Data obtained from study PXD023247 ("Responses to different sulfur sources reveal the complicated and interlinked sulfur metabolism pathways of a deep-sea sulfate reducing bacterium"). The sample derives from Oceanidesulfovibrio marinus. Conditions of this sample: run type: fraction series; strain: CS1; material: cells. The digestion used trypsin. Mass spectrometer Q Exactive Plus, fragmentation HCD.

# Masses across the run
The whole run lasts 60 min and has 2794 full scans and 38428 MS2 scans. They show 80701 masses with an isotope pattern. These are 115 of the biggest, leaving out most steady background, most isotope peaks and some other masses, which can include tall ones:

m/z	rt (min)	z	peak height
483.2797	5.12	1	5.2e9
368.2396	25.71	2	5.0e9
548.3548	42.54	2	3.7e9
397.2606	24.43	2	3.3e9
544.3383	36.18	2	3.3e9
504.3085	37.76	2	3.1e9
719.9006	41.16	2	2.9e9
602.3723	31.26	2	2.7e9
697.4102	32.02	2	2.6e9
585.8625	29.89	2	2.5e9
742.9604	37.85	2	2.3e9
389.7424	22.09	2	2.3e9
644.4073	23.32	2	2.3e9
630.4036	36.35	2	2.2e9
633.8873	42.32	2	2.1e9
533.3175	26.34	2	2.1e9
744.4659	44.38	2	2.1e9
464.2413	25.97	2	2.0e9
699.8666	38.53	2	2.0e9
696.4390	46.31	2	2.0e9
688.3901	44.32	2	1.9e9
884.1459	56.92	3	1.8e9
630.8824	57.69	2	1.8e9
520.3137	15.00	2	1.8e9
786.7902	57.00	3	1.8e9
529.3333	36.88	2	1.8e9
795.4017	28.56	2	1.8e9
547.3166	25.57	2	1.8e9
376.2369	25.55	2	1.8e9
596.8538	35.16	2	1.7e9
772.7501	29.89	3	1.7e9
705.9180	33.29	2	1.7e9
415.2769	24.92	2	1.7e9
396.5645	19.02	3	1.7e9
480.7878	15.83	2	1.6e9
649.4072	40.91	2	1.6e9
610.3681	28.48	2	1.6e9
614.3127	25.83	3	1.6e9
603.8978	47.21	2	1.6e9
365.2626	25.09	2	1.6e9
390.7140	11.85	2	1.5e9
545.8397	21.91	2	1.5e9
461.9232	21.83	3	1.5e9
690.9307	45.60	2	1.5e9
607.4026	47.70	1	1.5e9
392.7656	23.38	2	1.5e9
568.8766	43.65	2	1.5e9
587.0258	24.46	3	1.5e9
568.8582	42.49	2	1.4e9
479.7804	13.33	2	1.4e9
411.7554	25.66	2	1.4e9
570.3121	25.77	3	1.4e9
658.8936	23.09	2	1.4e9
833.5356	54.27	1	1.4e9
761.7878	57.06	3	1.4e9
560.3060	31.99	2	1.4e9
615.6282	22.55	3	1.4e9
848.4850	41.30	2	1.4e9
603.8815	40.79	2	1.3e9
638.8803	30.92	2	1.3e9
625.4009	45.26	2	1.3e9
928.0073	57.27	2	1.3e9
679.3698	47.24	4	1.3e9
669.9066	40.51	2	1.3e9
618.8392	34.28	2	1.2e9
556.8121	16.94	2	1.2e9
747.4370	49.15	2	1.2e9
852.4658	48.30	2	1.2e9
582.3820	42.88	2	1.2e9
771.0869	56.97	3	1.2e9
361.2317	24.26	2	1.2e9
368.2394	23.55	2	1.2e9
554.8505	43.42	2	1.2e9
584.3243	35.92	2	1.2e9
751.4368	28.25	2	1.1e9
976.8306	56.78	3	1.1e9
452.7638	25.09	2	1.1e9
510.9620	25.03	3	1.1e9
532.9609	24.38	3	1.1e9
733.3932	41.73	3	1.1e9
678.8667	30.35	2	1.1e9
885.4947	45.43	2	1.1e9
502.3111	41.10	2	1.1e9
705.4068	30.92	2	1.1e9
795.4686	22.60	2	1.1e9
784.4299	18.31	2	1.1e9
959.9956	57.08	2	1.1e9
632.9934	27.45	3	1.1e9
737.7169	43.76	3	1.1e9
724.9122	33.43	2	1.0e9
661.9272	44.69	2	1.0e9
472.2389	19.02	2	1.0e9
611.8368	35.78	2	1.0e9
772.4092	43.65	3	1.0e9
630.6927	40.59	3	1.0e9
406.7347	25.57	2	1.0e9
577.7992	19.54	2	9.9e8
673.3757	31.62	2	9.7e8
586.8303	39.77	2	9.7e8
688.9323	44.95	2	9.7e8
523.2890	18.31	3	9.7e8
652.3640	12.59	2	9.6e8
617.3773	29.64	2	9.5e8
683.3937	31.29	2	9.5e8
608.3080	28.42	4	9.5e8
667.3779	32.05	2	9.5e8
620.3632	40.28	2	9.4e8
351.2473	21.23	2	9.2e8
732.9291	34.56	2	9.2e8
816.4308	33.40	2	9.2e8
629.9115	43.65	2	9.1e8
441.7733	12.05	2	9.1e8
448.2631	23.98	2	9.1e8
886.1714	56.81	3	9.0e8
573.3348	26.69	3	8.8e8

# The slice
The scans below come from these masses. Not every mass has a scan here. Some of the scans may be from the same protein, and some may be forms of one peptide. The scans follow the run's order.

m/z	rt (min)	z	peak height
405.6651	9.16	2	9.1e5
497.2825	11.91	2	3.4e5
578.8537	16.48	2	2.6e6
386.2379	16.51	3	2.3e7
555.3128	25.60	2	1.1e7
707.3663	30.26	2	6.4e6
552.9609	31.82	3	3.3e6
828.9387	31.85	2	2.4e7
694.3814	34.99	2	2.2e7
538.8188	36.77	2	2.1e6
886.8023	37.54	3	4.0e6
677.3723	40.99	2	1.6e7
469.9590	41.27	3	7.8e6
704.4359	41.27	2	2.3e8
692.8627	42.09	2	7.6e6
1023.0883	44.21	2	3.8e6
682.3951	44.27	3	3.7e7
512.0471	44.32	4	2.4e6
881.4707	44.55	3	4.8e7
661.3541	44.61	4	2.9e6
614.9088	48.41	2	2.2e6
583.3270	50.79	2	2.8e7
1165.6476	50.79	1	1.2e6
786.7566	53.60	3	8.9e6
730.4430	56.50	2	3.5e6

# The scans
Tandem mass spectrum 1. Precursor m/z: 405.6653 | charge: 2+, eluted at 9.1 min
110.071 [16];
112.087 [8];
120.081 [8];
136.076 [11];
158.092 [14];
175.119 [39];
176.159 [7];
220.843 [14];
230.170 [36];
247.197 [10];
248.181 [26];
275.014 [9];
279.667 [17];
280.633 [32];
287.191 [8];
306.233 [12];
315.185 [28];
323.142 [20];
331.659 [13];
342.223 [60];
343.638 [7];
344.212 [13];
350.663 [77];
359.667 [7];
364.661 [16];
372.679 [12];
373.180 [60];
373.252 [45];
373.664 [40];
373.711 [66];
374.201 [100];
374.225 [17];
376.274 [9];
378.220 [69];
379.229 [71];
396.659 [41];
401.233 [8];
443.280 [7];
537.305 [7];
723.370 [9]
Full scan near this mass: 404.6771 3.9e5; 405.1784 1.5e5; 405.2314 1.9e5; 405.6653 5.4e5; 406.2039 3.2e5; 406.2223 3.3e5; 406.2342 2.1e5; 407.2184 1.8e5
What it could be: no confident match

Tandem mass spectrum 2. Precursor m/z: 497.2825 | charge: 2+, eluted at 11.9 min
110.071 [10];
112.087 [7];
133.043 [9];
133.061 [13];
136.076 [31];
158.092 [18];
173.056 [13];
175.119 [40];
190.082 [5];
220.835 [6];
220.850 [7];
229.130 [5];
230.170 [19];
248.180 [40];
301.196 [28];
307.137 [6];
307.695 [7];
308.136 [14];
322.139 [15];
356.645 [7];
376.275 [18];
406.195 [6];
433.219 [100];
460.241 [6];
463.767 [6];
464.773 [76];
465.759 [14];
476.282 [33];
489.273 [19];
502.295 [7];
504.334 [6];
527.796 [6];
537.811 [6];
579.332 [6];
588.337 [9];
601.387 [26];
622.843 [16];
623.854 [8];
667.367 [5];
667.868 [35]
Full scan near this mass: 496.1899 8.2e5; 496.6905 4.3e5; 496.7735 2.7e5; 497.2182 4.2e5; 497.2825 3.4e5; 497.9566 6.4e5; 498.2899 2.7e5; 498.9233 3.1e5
What it could be:
  TGYAPQK[TMT6plex] [45%]
Protein: Universal stress protein (DQK91_03700, A0A6P1ZKZ7), if the peptide is right
Ion assignments:
ion	m/z
y1	376.275
y2	504.334
y3	601.387
b3	322.139
Imm-Y	136.076
tag ion	230.170

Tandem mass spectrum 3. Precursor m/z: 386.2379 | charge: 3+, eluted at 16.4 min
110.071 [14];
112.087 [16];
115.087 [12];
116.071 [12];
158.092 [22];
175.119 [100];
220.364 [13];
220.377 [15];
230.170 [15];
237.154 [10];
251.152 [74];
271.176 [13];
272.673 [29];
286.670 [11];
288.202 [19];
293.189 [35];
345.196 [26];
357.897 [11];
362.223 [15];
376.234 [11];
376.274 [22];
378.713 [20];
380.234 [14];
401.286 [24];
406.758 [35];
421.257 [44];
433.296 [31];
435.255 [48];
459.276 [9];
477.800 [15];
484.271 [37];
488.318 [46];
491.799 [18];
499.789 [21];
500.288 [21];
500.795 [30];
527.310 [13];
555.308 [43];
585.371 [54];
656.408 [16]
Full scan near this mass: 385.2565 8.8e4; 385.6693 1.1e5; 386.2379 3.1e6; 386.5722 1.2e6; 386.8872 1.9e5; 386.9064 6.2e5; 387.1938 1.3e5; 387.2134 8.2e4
What it could be:
  [TMT6plex]-DRAPSIIR [99%]
Protein: Hydroxyethylthiazole kinase (thiM, A0ABX6NDC2)
Ion assignments:
ion	m/z
y1	175.119
y2	288.202
y3	401.286
y4	488.318
y5	585.371
y5++	293.189
y6	656.408
y7++	406.758
b1	345.196
b2++	251.152
b3++	286.670
b5++	378.713
b6++	435.255
b7++	491.799
y1-NH3	158.092
y2-NH3	271.176
b2-NH3	484.271
b3-NH3	555.308
parent-H2O+++	380.234
Imm-R-NH3	112.087
tag ion	230.170

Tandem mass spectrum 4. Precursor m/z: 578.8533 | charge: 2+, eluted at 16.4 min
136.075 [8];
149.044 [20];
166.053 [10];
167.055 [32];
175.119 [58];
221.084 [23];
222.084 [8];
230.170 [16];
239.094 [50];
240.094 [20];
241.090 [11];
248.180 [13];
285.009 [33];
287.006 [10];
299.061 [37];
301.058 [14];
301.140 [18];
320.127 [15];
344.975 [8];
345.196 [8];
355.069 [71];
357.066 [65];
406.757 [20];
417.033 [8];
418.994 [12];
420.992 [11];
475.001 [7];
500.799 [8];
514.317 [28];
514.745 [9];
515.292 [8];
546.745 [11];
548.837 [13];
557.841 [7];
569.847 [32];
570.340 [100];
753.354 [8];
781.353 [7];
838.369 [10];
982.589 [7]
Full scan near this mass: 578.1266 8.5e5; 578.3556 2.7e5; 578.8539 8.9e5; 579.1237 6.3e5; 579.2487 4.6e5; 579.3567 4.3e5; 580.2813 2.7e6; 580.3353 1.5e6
Same neutral mass as scan 3, in a different charge state and at about the same time. Shared peaks include that scan's b1, y1 and y7++.
What it could be:
  [TMT6plex]-DRAPSIIR [70%]
  [TMT6plex]-PDARSILR [10%]
Different peptides fit this precursor.
Protein: Hydroxyethylthiazole kinase (thiM, A0ABX6NDC2), if the peptide is right
Ion assignments (best match):
ion	m/z
y1	175.119
y7++	406.757
b1	345.196
b7	982.589
parent-H2O++	569.847
parent-NH3++	570.340
tag ion	230.170

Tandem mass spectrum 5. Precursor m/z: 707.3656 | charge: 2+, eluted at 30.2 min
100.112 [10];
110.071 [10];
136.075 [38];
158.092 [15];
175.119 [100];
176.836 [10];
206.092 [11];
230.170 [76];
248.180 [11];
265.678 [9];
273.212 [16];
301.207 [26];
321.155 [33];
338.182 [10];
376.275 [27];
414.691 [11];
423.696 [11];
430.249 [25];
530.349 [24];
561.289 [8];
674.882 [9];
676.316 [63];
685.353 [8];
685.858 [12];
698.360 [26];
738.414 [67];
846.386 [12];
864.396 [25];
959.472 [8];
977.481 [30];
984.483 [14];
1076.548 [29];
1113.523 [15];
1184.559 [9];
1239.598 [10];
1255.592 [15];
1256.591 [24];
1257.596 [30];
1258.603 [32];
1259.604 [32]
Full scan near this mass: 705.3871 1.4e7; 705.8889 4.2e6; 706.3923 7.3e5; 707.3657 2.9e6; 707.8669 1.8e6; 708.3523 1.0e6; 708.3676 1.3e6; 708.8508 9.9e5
What it could be:
  [TMT6plex]-AEMDTSLVYR [99%]
Protein: Anthranilate synthase component I family protein (DQK91_05025, A0A6P1ZKA9)
Ion assignments:
ion	m/z
y1	175.119
y2	338.182
y6	738.414
y8	984.483
y9	1113.523
b1	301.207
b2	430.249
b3	561.289
b4	676.316
b6	864.396
b7	977.481
b8	1076.548
y1-NH3	158.092
y2-NH3	321.155
b6-H2O	846.386
b7-H2O	959.472
a1	273.212
parent-H2O++	698.360
Imm-Y	136.075
tag ion	230.170

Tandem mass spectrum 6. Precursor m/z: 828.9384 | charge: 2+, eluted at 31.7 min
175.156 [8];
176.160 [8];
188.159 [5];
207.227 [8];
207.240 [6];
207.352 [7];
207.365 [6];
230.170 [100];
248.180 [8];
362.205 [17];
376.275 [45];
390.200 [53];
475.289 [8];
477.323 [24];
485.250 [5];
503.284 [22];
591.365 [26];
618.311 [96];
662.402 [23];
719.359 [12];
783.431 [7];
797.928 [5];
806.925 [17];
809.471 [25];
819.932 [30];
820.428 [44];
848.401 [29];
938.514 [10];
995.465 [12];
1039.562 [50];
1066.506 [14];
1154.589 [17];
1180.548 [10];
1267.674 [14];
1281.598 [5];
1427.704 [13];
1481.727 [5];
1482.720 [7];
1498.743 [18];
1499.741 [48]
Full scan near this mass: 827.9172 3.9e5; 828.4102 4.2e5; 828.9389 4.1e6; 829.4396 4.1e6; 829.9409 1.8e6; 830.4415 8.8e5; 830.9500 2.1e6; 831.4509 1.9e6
What it could be:
  [TMT6plex]-C[Carbamidomethyl]LDTEFANTK[TMT6plex] [99%]
Protein: Universal stress protein (DQK91_03700, A0A6P1ZKZ7)
Ion assignments:
ion	m/z
y1	376.275
y2	477.323
y3	591.365
y4	662.402
y5	809.471
y6	938.514
y7	1039.562
y8	1154.589
y9	1267.674
b1	390.200
b2	503.284
b3	618.311
b4	719.359
b5	848.401
b6	995.465
b7	1066.506
b8	1180.548
b9	1281.598
a1	362.205
a2	475.289
parent-H2O++	819.932
parent-NH3++	820.428
tag ion	230.170

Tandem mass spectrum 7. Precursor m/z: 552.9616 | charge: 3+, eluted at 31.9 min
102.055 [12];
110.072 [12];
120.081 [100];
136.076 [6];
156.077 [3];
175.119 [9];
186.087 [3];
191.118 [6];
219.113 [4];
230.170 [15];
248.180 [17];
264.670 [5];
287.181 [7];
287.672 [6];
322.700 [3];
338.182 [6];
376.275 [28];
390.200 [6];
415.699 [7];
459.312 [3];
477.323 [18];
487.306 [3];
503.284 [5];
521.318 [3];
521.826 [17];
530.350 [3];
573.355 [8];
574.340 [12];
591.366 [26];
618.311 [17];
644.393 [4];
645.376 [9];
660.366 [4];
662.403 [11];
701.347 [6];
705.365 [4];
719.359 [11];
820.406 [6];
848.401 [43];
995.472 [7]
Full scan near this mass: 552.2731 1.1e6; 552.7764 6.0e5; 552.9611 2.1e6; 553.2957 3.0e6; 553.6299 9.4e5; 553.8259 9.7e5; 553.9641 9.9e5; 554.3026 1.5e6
Same neutral mass as scan 6, at another charge and at about the same time. The peaks in common include scan 6's b3, b4, b5, b6, y1, y2, y3 and y4.
What it could be:
  [TMT6plex]-C[Carbamidomethyl]LDTEFANTK[TMT6plex] [99%]
Protein: Universal stress protein (DQK91_03700, A0A6P1ZKZ7)
Ion assignments:
ion	m/z
y1	376.275
y2	477.323
y3	591.366
y4	662.403
b1	390.200
b2	503.284
b3	618.311
b4	719.359
b5	848.401
b6	995.472
y2-H2O	459.312
y3-H2O	573.355
y3-NH3	574.340
y3-H2O++	287.181
y3-NH3++	287.672
y4-H2O	644.393
y4-NH3	645.376
y4-H2O++	322.700
b4-H2O	701.347
a5	820.406
int. AN	186.087
int. FA-CO	191.118
int. FA	219.113
Imm-E	102.055
Imm-F	120.081
tag ion	230.170

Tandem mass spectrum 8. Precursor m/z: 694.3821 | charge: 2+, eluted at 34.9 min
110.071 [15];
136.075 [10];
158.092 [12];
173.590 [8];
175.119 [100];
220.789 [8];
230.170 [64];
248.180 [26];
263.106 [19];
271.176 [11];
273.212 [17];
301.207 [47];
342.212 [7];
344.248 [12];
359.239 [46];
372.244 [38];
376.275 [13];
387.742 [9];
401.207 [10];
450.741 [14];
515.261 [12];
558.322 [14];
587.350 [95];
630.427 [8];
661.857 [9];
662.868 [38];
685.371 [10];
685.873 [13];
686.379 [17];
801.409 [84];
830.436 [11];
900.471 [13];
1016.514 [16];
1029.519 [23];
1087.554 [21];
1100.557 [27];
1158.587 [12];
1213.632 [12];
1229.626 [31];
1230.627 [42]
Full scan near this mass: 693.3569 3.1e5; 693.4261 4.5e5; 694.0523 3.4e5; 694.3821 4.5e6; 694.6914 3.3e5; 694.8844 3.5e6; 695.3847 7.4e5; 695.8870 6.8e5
What it could be:
  [TMT6plex]-AAWQDVEAIR [99%]
Protein: Hydroxyethylthiazole kinase (thiM, A0ABX6NDC2)
Ion assignments:
ion	m/z
y1	175.119
y3	359.239
y5	587.350
y7	830.436
y8	1016.514
y9	1087.554
b1	301.207
b2	372.244
b3	558.322
b4	686.379
b5	801.409
b6	900.471
b7	1029.519
b8	1100.557
b9	1213.632
y1-NH3	158.092
y2-NH3	271.176
y3-NH3	342.212
a1	273.212
a2	344.248
parent-H2O++	685.371
tag ion	230.170
parent-H2O++ 13C	685.873

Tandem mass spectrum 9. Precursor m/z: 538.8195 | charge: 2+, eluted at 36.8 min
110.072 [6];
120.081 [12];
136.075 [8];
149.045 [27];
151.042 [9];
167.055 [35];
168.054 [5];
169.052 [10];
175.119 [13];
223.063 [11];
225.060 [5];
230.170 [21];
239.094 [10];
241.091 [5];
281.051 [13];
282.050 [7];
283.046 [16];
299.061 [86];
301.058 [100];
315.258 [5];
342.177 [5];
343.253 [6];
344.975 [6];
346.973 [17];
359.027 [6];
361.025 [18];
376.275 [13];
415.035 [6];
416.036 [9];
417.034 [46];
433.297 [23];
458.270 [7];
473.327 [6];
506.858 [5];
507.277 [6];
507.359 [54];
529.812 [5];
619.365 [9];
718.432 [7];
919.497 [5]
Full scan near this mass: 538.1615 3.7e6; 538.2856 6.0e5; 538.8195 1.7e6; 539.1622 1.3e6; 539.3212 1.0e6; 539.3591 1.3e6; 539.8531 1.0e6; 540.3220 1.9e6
What it could be:
  [TMT6plex]-LFEVPSR [35%]
Protein: Universal stress protein (DQK91_03700, A0A6P1ZKZ7), if the peptide is right
Ion assignments:
ion	m/z
y1	175.119
y4	458.270
b1	343.253
b3	619.365
b4	718.432
y3-NH3	342.177
a1	315.258
parent-H2O++	529.812
Imm-F	120.081
tag ion	230.170

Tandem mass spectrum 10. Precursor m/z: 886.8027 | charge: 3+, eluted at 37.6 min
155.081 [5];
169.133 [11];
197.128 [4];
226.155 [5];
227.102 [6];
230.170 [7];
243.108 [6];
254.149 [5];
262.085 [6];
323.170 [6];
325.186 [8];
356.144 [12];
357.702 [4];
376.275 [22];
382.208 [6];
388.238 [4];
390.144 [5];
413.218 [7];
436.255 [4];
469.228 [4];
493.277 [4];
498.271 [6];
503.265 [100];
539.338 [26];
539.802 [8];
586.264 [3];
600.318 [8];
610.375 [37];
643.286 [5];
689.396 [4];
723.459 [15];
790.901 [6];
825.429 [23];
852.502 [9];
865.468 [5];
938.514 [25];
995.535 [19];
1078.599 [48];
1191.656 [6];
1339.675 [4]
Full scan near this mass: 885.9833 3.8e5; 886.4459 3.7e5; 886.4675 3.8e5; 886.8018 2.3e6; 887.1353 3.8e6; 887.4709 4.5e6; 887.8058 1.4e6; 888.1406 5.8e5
What it could be:
  [TMT6plex]-SADPPQIGPVQNM[Oxidation]PEEIAYK[TMT6plex] [99%]
Protein: Anthranilate synthase component I family protein (DQK91_05025, A0A6P1ZKA9)
Ion assignments:
ion	m/z
y1	376.275
y2	539.338
y3	610.375
y4	723.459
y5	852.502
y7	1078.599
y7++	539.802
y9	1339.675
b2	388.238
b3	503.265
b4	600.318
b6	825.429
b7	938.514
b8	995.535
b10	1191.656
parent-CH4SO+++	865.468
int. GP	155.081
int. PV-CO	169.133
int. PV	197.128
int. PE	227.102
int. QN	243.108
int. GPV	254.149
int. NM[Oxidation]	262.085
int. PPQ	323.170
int. PVQ	325.186
int. PEE	356.144
int. GPVQ	382.208
int. QNM[Oxidation]	390.144
int. PPQI	436.255
int. PEEI	469.228
int. PPQIG	493.277
int. PVQNM[Oxidation]	586.264
tag ion	230.170

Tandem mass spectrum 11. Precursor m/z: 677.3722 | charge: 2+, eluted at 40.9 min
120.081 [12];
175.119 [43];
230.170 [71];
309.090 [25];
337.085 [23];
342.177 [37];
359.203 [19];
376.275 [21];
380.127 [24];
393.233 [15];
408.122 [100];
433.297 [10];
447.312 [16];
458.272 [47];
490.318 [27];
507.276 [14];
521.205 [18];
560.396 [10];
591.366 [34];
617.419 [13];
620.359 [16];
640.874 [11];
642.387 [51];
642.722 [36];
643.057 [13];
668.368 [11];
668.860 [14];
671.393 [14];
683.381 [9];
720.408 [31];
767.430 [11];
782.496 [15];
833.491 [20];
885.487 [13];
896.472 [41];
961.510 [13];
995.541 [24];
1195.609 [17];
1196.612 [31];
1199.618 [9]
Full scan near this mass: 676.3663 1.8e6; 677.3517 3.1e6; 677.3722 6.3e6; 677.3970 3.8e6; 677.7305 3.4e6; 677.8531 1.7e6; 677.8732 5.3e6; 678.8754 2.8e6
What it could be:
  [TMT6plex]-YNLFEVPSR [99%]
Protein: Universal stress protein (DQK91_03700, A0A6P1ZKZ7)
Ion assignments:
ion	m/z
y1	175.119
y3	359.203
y4	458.272
y8	961.510
b1	393.233
b2	507.276
b3	620.359
b4	767.430
b5	896.472
b6	995.541
y3-NH3	342.177
parent-H2O++	668.368
parent-NH3++	668.860
Imm-F	120.081
tag ion	230.170

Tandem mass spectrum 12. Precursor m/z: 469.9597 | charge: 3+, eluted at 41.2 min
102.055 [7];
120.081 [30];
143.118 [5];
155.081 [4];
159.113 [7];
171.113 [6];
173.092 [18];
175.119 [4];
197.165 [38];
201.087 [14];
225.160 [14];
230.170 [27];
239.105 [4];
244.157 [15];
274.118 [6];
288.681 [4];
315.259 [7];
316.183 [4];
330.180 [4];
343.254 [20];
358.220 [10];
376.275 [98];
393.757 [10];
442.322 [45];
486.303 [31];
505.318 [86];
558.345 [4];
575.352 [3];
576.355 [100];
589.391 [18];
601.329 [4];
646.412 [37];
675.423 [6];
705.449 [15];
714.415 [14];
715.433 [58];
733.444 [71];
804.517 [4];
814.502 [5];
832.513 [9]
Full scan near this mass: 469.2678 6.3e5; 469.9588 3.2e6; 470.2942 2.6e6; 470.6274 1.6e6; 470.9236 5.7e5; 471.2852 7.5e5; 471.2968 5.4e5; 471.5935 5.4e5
What it could be:
  [TMT6plex]-IVFGSVAEK[TMT6plex] [99%]
Protein: Universal stress protein (DQK91_03700, A0A6P1ZKZ7)
Ion assignments:
ion	m/z
y1	376.275
y2	505.318
y3	576.355
y3++	288.681
y4	675.423
b1	343.254
b2	442.322
b3	589.391
b4	646.412
b5	733.444
b6	832.513
y2-H2O++	244.157
y3-H2O	558.345
b5-H2O	715.433
b6-H2O	814.502
a1	315.259
a5	705.449
a6	804.517
int. VA-CO	143.118
int. VA	171.113
int. AE-CO	173.092
int. AE	201.087
Imm-E	102.055
Imm-F	120.081
tag ion	230.170

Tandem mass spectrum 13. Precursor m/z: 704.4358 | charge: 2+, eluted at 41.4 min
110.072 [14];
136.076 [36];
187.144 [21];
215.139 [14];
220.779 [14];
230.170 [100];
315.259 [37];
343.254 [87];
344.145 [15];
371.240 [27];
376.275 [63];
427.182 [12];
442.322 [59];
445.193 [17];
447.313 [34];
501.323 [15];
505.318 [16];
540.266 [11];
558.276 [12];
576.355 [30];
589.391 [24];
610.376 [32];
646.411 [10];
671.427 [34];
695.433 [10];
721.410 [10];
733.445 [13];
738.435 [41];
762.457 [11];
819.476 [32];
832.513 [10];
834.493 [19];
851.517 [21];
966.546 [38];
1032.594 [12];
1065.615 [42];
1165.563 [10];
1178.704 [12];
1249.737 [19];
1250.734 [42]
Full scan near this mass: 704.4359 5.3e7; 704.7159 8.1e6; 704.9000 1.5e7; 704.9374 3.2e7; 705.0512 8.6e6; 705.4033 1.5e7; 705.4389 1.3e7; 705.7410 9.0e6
Same neutral mass as scan 12, at another charge and at about the same time. Recurring here: that scan's b2, b3, b4, b5, b6, y1, y2 and y3.
What it could be:
  [TMT6plex]-IVFGSVAEK[TMT6plex] [99%]
Protein: Universal stress protein (DQK91_03700, A0A6P1ZKZ7)
Ion assignments:
ion	m/z
y1	376.275
y2	505.318
y3	576.355
y5	762.457
y6	819.476
y7	966.546
y8	1065.615
b1	343.254
b2	442.322
b3	589.391
b4	646.411
b5	733.445
b6	832.513
b8	1032.594
a1	315.259
parent-H2O++	695.433
tag ion	230.170
Probable co-eluting peptide: [TMT6plex]-SLALGYIDQDDALHPVR/3 at m/z 704.72, with y3 371.240, b3 501.323, b5 671.427, b6 834.493, y10 1165.563

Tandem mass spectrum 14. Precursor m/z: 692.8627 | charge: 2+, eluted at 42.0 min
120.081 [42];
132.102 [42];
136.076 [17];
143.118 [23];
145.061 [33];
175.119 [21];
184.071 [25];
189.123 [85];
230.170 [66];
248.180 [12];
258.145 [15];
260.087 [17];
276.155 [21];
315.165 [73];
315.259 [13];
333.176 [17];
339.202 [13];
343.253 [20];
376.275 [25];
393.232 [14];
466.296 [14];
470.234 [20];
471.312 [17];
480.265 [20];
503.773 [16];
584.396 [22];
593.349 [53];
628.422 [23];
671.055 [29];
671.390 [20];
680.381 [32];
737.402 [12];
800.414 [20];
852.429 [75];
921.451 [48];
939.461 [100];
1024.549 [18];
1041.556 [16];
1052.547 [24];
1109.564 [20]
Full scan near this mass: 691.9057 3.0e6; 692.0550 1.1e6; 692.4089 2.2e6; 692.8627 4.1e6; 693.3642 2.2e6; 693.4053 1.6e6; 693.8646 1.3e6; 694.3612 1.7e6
What it could be:
  [TMT6plex]-YSISGDSLGSGL [99%]
Protein: Uncharacterized protein (E8L03_05845, A0ABX6ND04)
Ion assignments:
ion	m/z
y1	132.102
y2	189.123
y3	276.155
y4	333.176
b1	393.232
b2	480.265
b3	593.349
b4	680.381
b5	737.402
b6	852.429
b7	939.461
b8	1052.547
b9	1109.564
y3-H2O	258.145
y4-H2O	315.165
b7-H2O	921.451
a8	1024.549
int. SG	145.061
int. SGD	260.087
Imm-Y	136.076
tag ion	230.170

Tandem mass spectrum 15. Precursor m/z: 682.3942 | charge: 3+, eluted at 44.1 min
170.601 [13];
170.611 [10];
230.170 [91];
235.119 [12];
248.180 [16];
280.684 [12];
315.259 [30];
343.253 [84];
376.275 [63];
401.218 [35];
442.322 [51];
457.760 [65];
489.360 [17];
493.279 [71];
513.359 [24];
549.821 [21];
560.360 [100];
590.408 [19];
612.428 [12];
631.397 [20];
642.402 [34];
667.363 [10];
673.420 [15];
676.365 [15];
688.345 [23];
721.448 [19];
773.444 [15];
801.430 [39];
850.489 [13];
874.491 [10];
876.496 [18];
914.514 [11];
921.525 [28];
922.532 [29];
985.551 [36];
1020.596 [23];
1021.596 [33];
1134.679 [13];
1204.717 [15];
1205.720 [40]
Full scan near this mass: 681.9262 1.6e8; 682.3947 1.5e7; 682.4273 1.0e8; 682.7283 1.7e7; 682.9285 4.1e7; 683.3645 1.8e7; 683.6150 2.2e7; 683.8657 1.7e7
What it could be:
  [TMT6plex]-GNASEILAIAGSTAPSK[TMT6plex] [99%]
Protein: Hydroxyethylthiazole kinase (thiM, A0ABX6NDC2)
Ion assignments:
ion	m/z
y1	376.275
y3	560.360
y3++	280.684
y4	631.397
y7	876.496
b5	688.345
b6	801.430
b7	914.514
b8	985.551
tag ion	230.170
Probable co-eluting peptide: [TMT6plex]-LVAEMTLK[TMT6plex]/2 at m/z 681.93, with b2 442.322, y2 489.360, b3 513.359, y3 590.408, b4 642.402, y4 721.448, b5 773.444, y5 850.489, b6 874.491, y6 921.525, y7 1020.596

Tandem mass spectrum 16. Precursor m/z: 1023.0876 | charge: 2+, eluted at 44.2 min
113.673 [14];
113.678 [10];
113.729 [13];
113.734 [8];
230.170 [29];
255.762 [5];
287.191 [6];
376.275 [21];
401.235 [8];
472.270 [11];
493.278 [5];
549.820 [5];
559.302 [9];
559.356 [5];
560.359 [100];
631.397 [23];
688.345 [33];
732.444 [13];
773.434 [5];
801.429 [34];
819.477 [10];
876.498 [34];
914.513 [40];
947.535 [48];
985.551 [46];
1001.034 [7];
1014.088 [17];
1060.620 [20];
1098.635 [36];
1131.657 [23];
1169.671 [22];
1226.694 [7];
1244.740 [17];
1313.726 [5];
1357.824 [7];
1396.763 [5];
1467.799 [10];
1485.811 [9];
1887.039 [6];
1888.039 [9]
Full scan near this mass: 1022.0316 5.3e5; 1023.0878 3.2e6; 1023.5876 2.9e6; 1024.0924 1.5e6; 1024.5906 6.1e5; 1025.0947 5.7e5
Same neutral mass as scan 15, in a different charge state and at about the same time. Recurring here: scan 15's b5, b6, b7, b8, y1, y3, y4 and y7.
What it could be:
  [TMT6plex]-GNASEILAIAGSTAPSK[TMT6plex] [99%]
Protein: Hydroxyethylthiazole kinase (thiM, A0ABX6NDC2)
Ion assignments:
ion	m/z
y1	376.275
y3	560.359
y4	631.397
y5	732.444
y6	819.477
y7	876.498
y8	947.535
y9	1060.620
y10	1131.657
y11	1244.740
y12	1357.824
b1	287.191
b2	401.235
b3	472.270
b4	559.302
b5	688.345
b6	801.429
b7	914.513
b8	985.551
b9	1098.635
b10	1169.671
b11	1226.694
b12	1313.726
b14	1485.811
b13-H2O	1396.763
b14-H2O	1467.799
a6	773.434
parent-H2O++	1014.088
tag ion	230.170

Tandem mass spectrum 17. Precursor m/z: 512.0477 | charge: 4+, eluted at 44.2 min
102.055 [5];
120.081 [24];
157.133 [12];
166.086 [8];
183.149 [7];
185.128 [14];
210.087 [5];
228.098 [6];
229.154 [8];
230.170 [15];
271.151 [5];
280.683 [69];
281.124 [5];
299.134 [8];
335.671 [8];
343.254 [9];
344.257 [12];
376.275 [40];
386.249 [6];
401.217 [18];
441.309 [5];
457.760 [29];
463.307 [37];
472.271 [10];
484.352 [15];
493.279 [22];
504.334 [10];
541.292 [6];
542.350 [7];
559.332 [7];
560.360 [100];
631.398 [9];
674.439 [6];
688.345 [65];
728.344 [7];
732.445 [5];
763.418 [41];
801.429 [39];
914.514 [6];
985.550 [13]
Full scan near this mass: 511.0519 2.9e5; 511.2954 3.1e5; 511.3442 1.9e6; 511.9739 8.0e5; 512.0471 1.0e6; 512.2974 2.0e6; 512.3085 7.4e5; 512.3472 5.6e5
The same neutral mass as scan 15, at another charge and at about the same time. Recurring here: that scan's b5, b6, b7, b8, y1, y3, y3++ and y4.
What it could be:
  [TMT6plex]-GNASEILAIAGSTAPSK[TMT6plex] [99%]
Protein: Hydroxyethylthiazole kinase (thiM, A0ABX6NDC2)
Ion assignments:
ion	m/z
y1	376.275
y2	463.307
y3	560.360
y3++	280.683
y4	631.398
y5	732.445
b3	472.271
b5	688.345
b6	801.429
b7	914.514
b8	985.550
y3-H2O	542.350
b4-H2O	541.292
int. LA-CO	157.133
int. LA	185.128
Imm-E	102.055
tag ion	230.170

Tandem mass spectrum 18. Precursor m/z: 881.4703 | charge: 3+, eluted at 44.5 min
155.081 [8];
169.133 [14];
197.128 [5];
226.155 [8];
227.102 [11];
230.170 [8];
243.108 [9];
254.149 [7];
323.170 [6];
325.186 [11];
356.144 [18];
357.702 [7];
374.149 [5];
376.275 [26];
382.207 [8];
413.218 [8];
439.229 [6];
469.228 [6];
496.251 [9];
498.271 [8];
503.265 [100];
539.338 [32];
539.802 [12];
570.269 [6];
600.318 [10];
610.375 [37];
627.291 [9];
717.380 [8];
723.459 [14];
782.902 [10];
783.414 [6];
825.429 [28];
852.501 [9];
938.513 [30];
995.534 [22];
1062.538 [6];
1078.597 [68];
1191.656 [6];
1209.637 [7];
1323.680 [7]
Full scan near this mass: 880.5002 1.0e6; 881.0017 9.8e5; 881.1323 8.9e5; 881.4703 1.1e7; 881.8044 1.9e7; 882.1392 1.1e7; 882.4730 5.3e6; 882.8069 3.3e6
Relative to scan 10, the neutral mass is about 16.00 Da lighter. Shared peaks include scan 10's b10, y1, y2, y3, y4, y5, y7 and y7++. Shifted by that mass: scan 10's y9 to 1323.680.
What it could be:
  [TMT6plex]-SADPPQIGPVQNMPEEIAYK[TMT6plex] [99%]
Protein: Anthranilate synthase component I family protein (DQK91_05025, A0A6P1ZKA9)
Ion assignments:
ion	m/z
y1	376.275
y2	539.338
y3	610.375
y4	723.459
y5	852.501
y7	1078.597
y7++	539.802
y8	1209.637
y9	1323.680
b3	503.265
b4	600.318
b6	825.429
b7	938.513
b8	995.534
b10	1191.656
int. GP	155.081
int. PV-CO	169.133
int. PV	197.128
int. PE	227.102
int. QN	243.108
int. GPV	254.149
int. PPQ	323.170
int. PVQ	325.186
int. PEE	356.144
int. QNM	374.149
int. GPVQ	382.207
int. PVQN	439.229
int. PEEI	469.228
int. PVQNM	570.269
tag ion	230.170

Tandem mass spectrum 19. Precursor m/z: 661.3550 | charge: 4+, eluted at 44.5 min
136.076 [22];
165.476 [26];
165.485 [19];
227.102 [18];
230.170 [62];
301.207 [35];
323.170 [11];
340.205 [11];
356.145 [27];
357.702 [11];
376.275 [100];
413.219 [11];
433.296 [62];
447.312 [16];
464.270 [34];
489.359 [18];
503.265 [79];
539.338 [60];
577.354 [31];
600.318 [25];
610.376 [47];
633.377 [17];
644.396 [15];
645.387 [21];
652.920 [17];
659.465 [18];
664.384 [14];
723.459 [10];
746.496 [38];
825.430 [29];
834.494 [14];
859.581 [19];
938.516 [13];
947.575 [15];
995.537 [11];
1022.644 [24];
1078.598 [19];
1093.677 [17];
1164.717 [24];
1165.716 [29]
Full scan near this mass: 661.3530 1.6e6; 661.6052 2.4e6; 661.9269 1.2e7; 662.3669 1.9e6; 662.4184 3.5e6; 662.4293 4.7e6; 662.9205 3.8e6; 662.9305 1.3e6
The same neutral mass as scan 18, in a different charge state and at about the same time. The peaks in common include that scan's b6, b7, b8, y1, y2, y3, y4 and y7.
What it could be:
  [TMT6plex]-SADPPQIGPVQNMPEEIAYK[TMT6plex] [99%]
Protein: Anthranilate synthase component I family protein (DQK91_05025, A0A6P1ZKA9)
Ion assignments:
ion	m/z
y1	376.275
y2	539.338
y3	610.376
y4	723.459
y7	1078.598
b3	503.265
b4	600.318
b6	825.430
b7	938.516
b8	995.537
y5-H2O	834.494
int. PPQ	323.170
int. PEE	356.145
Imm-Y	136.076
tag ion	230.170
Probable co-eluting peptide: [TMT6plex]-AYISGLLK[TMT6plex]/2 at m/z 661.93, with b2 464.270, y2 489.359, b3 577.354, y4 659.465, b4 664.384, y5 746.496, y6 859.581, b7 947.575, y7 1022.644

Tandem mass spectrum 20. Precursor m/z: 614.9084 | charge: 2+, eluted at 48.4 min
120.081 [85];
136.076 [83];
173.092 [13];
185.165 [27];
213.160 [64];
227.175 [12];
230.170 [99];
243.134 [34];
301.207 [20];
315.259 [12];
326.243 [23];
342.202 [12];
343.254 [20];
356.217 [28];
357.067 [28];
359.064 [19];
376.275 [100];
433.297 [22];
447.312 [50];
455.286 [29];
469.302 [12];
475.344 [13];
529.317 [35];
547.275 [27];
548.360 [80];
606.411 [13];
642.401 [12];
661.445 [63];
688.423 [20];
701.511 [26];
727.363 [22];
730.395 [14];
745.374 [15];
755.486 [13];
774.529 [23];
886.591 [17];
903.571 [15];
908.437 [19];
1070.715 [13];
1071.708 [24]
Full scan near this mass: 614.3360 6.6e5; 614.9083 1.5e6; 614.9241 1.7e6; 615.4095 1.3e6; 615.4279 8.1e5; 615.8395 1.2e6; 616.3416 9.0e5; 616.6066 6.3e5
What it could be:
  VLLEILTAK[TMT6plex] [99%]
Protein: Anthranilate synthase component I family protein (DQK91_05025, A0A6P1ZKA9)
Ion assignments:
ion	m/z
y1	376.275
y2	447.312
y3	548.360
y4	661.445
y5	774.529
y6	903.571
b2	213.160
b3	326.243
b4	455.286
a2	185.165
int. LLE	356.217
int. LLEI	469.302
tag ion	230.170

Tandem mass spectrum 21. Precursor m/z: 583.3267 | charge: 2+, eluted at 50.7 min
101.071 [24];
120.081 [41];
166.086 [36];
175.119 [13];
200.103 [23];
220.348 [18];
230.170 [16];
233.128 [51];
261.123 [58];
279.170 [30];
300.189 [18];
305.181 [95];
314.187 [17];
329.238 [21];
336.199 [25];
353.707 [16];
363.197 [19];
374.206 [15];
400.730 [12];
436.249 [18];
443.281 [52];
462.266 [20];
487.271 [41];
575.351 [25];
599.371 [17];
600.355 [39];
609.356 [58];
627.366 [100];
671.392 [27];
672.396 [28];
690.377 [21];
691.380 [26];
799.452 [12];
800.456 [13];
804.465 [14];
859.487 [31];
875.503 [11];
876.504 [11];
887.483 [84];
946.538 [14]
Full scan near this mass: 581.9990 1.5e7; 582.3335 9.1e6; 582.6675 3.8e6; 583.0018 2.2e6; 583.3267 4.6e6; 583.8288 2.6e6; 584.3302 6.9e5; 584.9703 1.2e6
What it could be:
  [TMT6plex]-VNPSPYLF [99%]
Protein: Anthranilate synthase component I family protein (DQK91_05025, A0A6P1ZKA9)
Ion assignments:
ion	m/z
y1	166.086
y2	279.170
b1	329.238
b2	443.281
b4	627.366
b6	887.483
b4-H2O	609.356
a4	599.371
a6	859.487
int. PYL	374.206
Imm-F	120.081
tag ion	230.170

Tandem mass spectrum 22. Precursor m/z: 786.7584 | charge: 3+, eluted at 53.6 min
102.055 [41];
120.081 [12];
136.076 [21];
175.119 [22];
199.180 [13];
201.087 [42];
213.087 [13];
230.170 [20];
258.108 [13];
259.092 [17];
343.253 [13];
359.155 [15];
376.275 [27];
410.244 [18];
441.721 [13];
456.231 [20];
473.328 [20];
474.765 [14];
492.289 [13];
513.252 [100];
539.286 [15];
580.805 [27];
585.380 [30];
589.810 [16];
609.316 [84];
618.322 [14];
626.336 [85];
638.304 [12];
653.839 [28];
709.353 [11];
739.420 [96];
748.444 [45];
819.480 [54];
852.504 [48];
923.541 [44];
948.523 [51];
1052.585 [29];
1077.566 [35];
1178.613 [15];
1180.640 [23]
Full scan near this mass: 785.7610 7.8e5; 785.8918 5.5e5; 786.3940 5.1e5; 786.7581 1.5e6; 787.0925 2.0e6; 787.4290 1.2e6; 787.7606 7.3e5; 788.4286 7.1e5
What it could be:
  [TMT6plex]-ILEYAEETGAEAIIIGSHGR [99%]
Protein: Universal stress protein (DQK91_03700, A0A6P1ZKZ7)
Ion assignments:
ion	m/z
y1	175.119
y4	456.231
y5	513.252
y6	626.336
y7	739.420
y8	852.504
y9	923.541
y10	1052.585
y12	1180.640
b1	343.253
b3	585.380
b4	748.444
b5	819.480
b6	948.523
b7	1077.566
b8	1178.613
y6-NH3	609.316
int. AE	201.087
int. GAE	258.108
int. EE	259.092
int. ETGA	359.155
Imm-E	102.055
Imm-Y	136.076
tag ion	230.170

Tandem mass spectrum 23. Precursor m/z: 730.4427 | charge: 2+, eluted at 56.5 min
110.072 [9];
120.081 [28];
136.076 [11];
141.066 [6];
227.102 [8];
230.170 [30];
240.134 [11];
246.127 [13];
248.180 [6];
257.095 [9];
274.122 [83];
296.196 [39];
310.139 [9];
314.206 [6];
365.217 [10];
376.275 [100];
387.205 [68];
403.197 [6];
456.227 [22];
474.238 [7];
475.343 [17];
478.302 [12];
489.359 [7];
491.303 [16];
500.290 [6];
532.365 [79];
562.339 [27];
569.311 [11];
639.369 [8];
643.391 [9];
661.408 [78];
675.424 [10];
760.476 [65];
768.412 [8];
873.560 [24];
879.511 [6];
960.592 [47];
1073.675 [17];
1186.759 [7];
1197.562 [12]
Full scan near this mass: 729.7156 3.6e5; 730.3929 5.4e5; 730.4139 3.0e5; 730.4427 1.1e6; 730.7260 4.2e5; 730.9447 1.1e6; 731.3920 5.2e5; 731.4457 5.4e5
What it could be:
  LC[Carbamidomethyl]LLSLVEGVK[TMT6plex] [99%]
Protein: Anthranilate synthase component I family protein (DQK91_05025, A0A6P1ZKA9)
Ion assignments:
ion	m/z
y1	376.275
y2	475.343
y3	532.365
y4	661.408
y5	760.476
y6	873.560
y7	960.592
y8	1073.675
y9	1186.759
b2	274.122
b3	387.205
b4	500.290
y4-H2O	643.391
b5-H2O	569.311
a2	246.127
int. LLS-H2O	296.196
int. LLS	314.206
int. C[Carbamidomethyl]LLS	474.238
tag ion	230.170

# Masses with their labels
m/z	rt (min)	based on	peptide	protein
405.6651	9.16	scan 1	unlabelled	-
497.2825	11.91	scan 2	TGYAPQK[TMT6plex] (only a guess)	Universal stress protein (A0A6P1ZKZ7), if the peptide is right
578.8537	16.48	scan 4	[TMT6plex]-DRAPSIIR (uncertain)	thiM, if the peptide is right
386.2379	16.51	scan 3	[TMT6plex]-DRAPSIIR	thiM
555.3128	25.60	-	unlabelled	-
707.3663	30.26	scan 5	[TMT6plex]-AEMDTSLVYR	Anthranilate synthase component I family protein (A0A6P1ZKA9)
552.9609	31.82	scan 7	[TMT6plex]-C[Carbamidomethyl]LDTEFANTK[TMT6plex]	Universal stress protein (A0A6P1ZKZ7)
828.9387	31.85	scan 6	[TMT6plex]-C[Carbamidomethyl]LDTEFANTK[TMT6plex]	Universal stress protein (A0A6P1ZKZ7)
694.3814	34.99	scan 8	[TMT6plex]-AAWQDVEAIR	thiM
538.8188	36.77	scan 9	[TMT6plex]-LFEVPSR (only a guess)	Universal stress protein (A0A6P1ZKZ7), if the peptide is right
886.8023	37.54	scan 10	[TMT6plex]-SADPPQIGPVQNM[Oxidation]PEEIAYK[TMT6plex]	Anthranilate synthase component I family protein (A0A6P1ZKA9)
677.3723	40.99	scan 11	[TMT6plex]-YNLFEVPSR	Universal stress protein (A0A6P1ZKZ7)
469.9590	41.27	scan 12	[TMT6plex]-IVFGSVAEK[TMT6plex]	Universal stress protein (A0A6P1ZKZ7)
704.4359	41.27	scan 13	[TMT6plex]-IVFGSVAEK[TMT6plex]	Universal stress protein (A0A6P1ZKZ7)
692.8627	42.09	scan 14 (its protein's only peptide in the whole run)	[TMT6plex]-YSISGDSLGSGL	Uncharacterized protein (A0ABX6ND04) (rests on one peptide)
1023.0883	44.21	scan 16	[TMT6plex]-GNASEILAIAGSTAPSK[TMT6plex]	thiM
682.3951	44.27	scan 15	[TMT6plex]-GNASEILAIAGSTAPSK[TMT6plex]	thiM
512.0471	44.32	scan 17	[TMT6plex]-GNASEILAIAGSTAPSK[TMT6plex]	thiM
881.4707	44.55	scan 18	[TMT6plex]-SADPPQIGPVQNMPEEIAYK[TMT6plex]	Anthranilate synthase component I family protein (A0A6P1ZKA9)
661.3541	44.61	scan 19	[TMT6plex]-SADPPQIGPVQNMPEEIAYK[TMT6plex]	Anthranilate synthase component I family protein (A0A6P1ZKA9)
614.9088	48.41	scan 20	VLLEILTAK[TMT6plex]	Anthranilate synthase component I family protein (A0A6P1ZKA9)
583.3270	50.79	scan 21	[TMT6plex]-VNPSPYLF	Anthranilate synthase component I family protein (A0A6P1ZKA9)
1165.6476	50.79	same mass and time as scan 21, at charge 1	[TMT6plex]-VNPSPYLF	Anthranilate synthase component I family protein (A0A6P1ZKA9)
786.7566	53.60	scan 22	[TMT6plex]-ILEYAEETGAEAIIIGSHGR	Universal stress protein (A0A6P1ZKZ7)
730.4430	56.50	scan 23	LC[Carbamidomethyl]LLSLVEGVK[TMT6plex]	Anthranilate synthase component I family protein (A0A6P1ZKA9)

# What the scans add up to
- Scans 3, 8, 15, 16 and 17: 3 peptides of Hydroxyethylthiazole kinase (thiM, A0ABX6NDC2). These scans cover residues 7-16 and 116-140 of its 268 residues. Scan 4 may belong here too.
- Scans 5, 10, 18, 19, 20, 21 and 23: 5 peptides of Anthranilate synthase component I family protein (DQK91_05025, A0A6P1ZKA9). These scans cover residues 160-200, 242-249 and 455-463 of its 472 residues.
- Scans 6, 7, 11, 12, 13 and 22: 4 peptides of Universal stress protein (DQK91_03700, A0A6P1ZKZ7). These scans cover residues 47-55, 75-84, 98-117 and 123-131 of its 148 residues. Scans 2 and 9 may belong here too.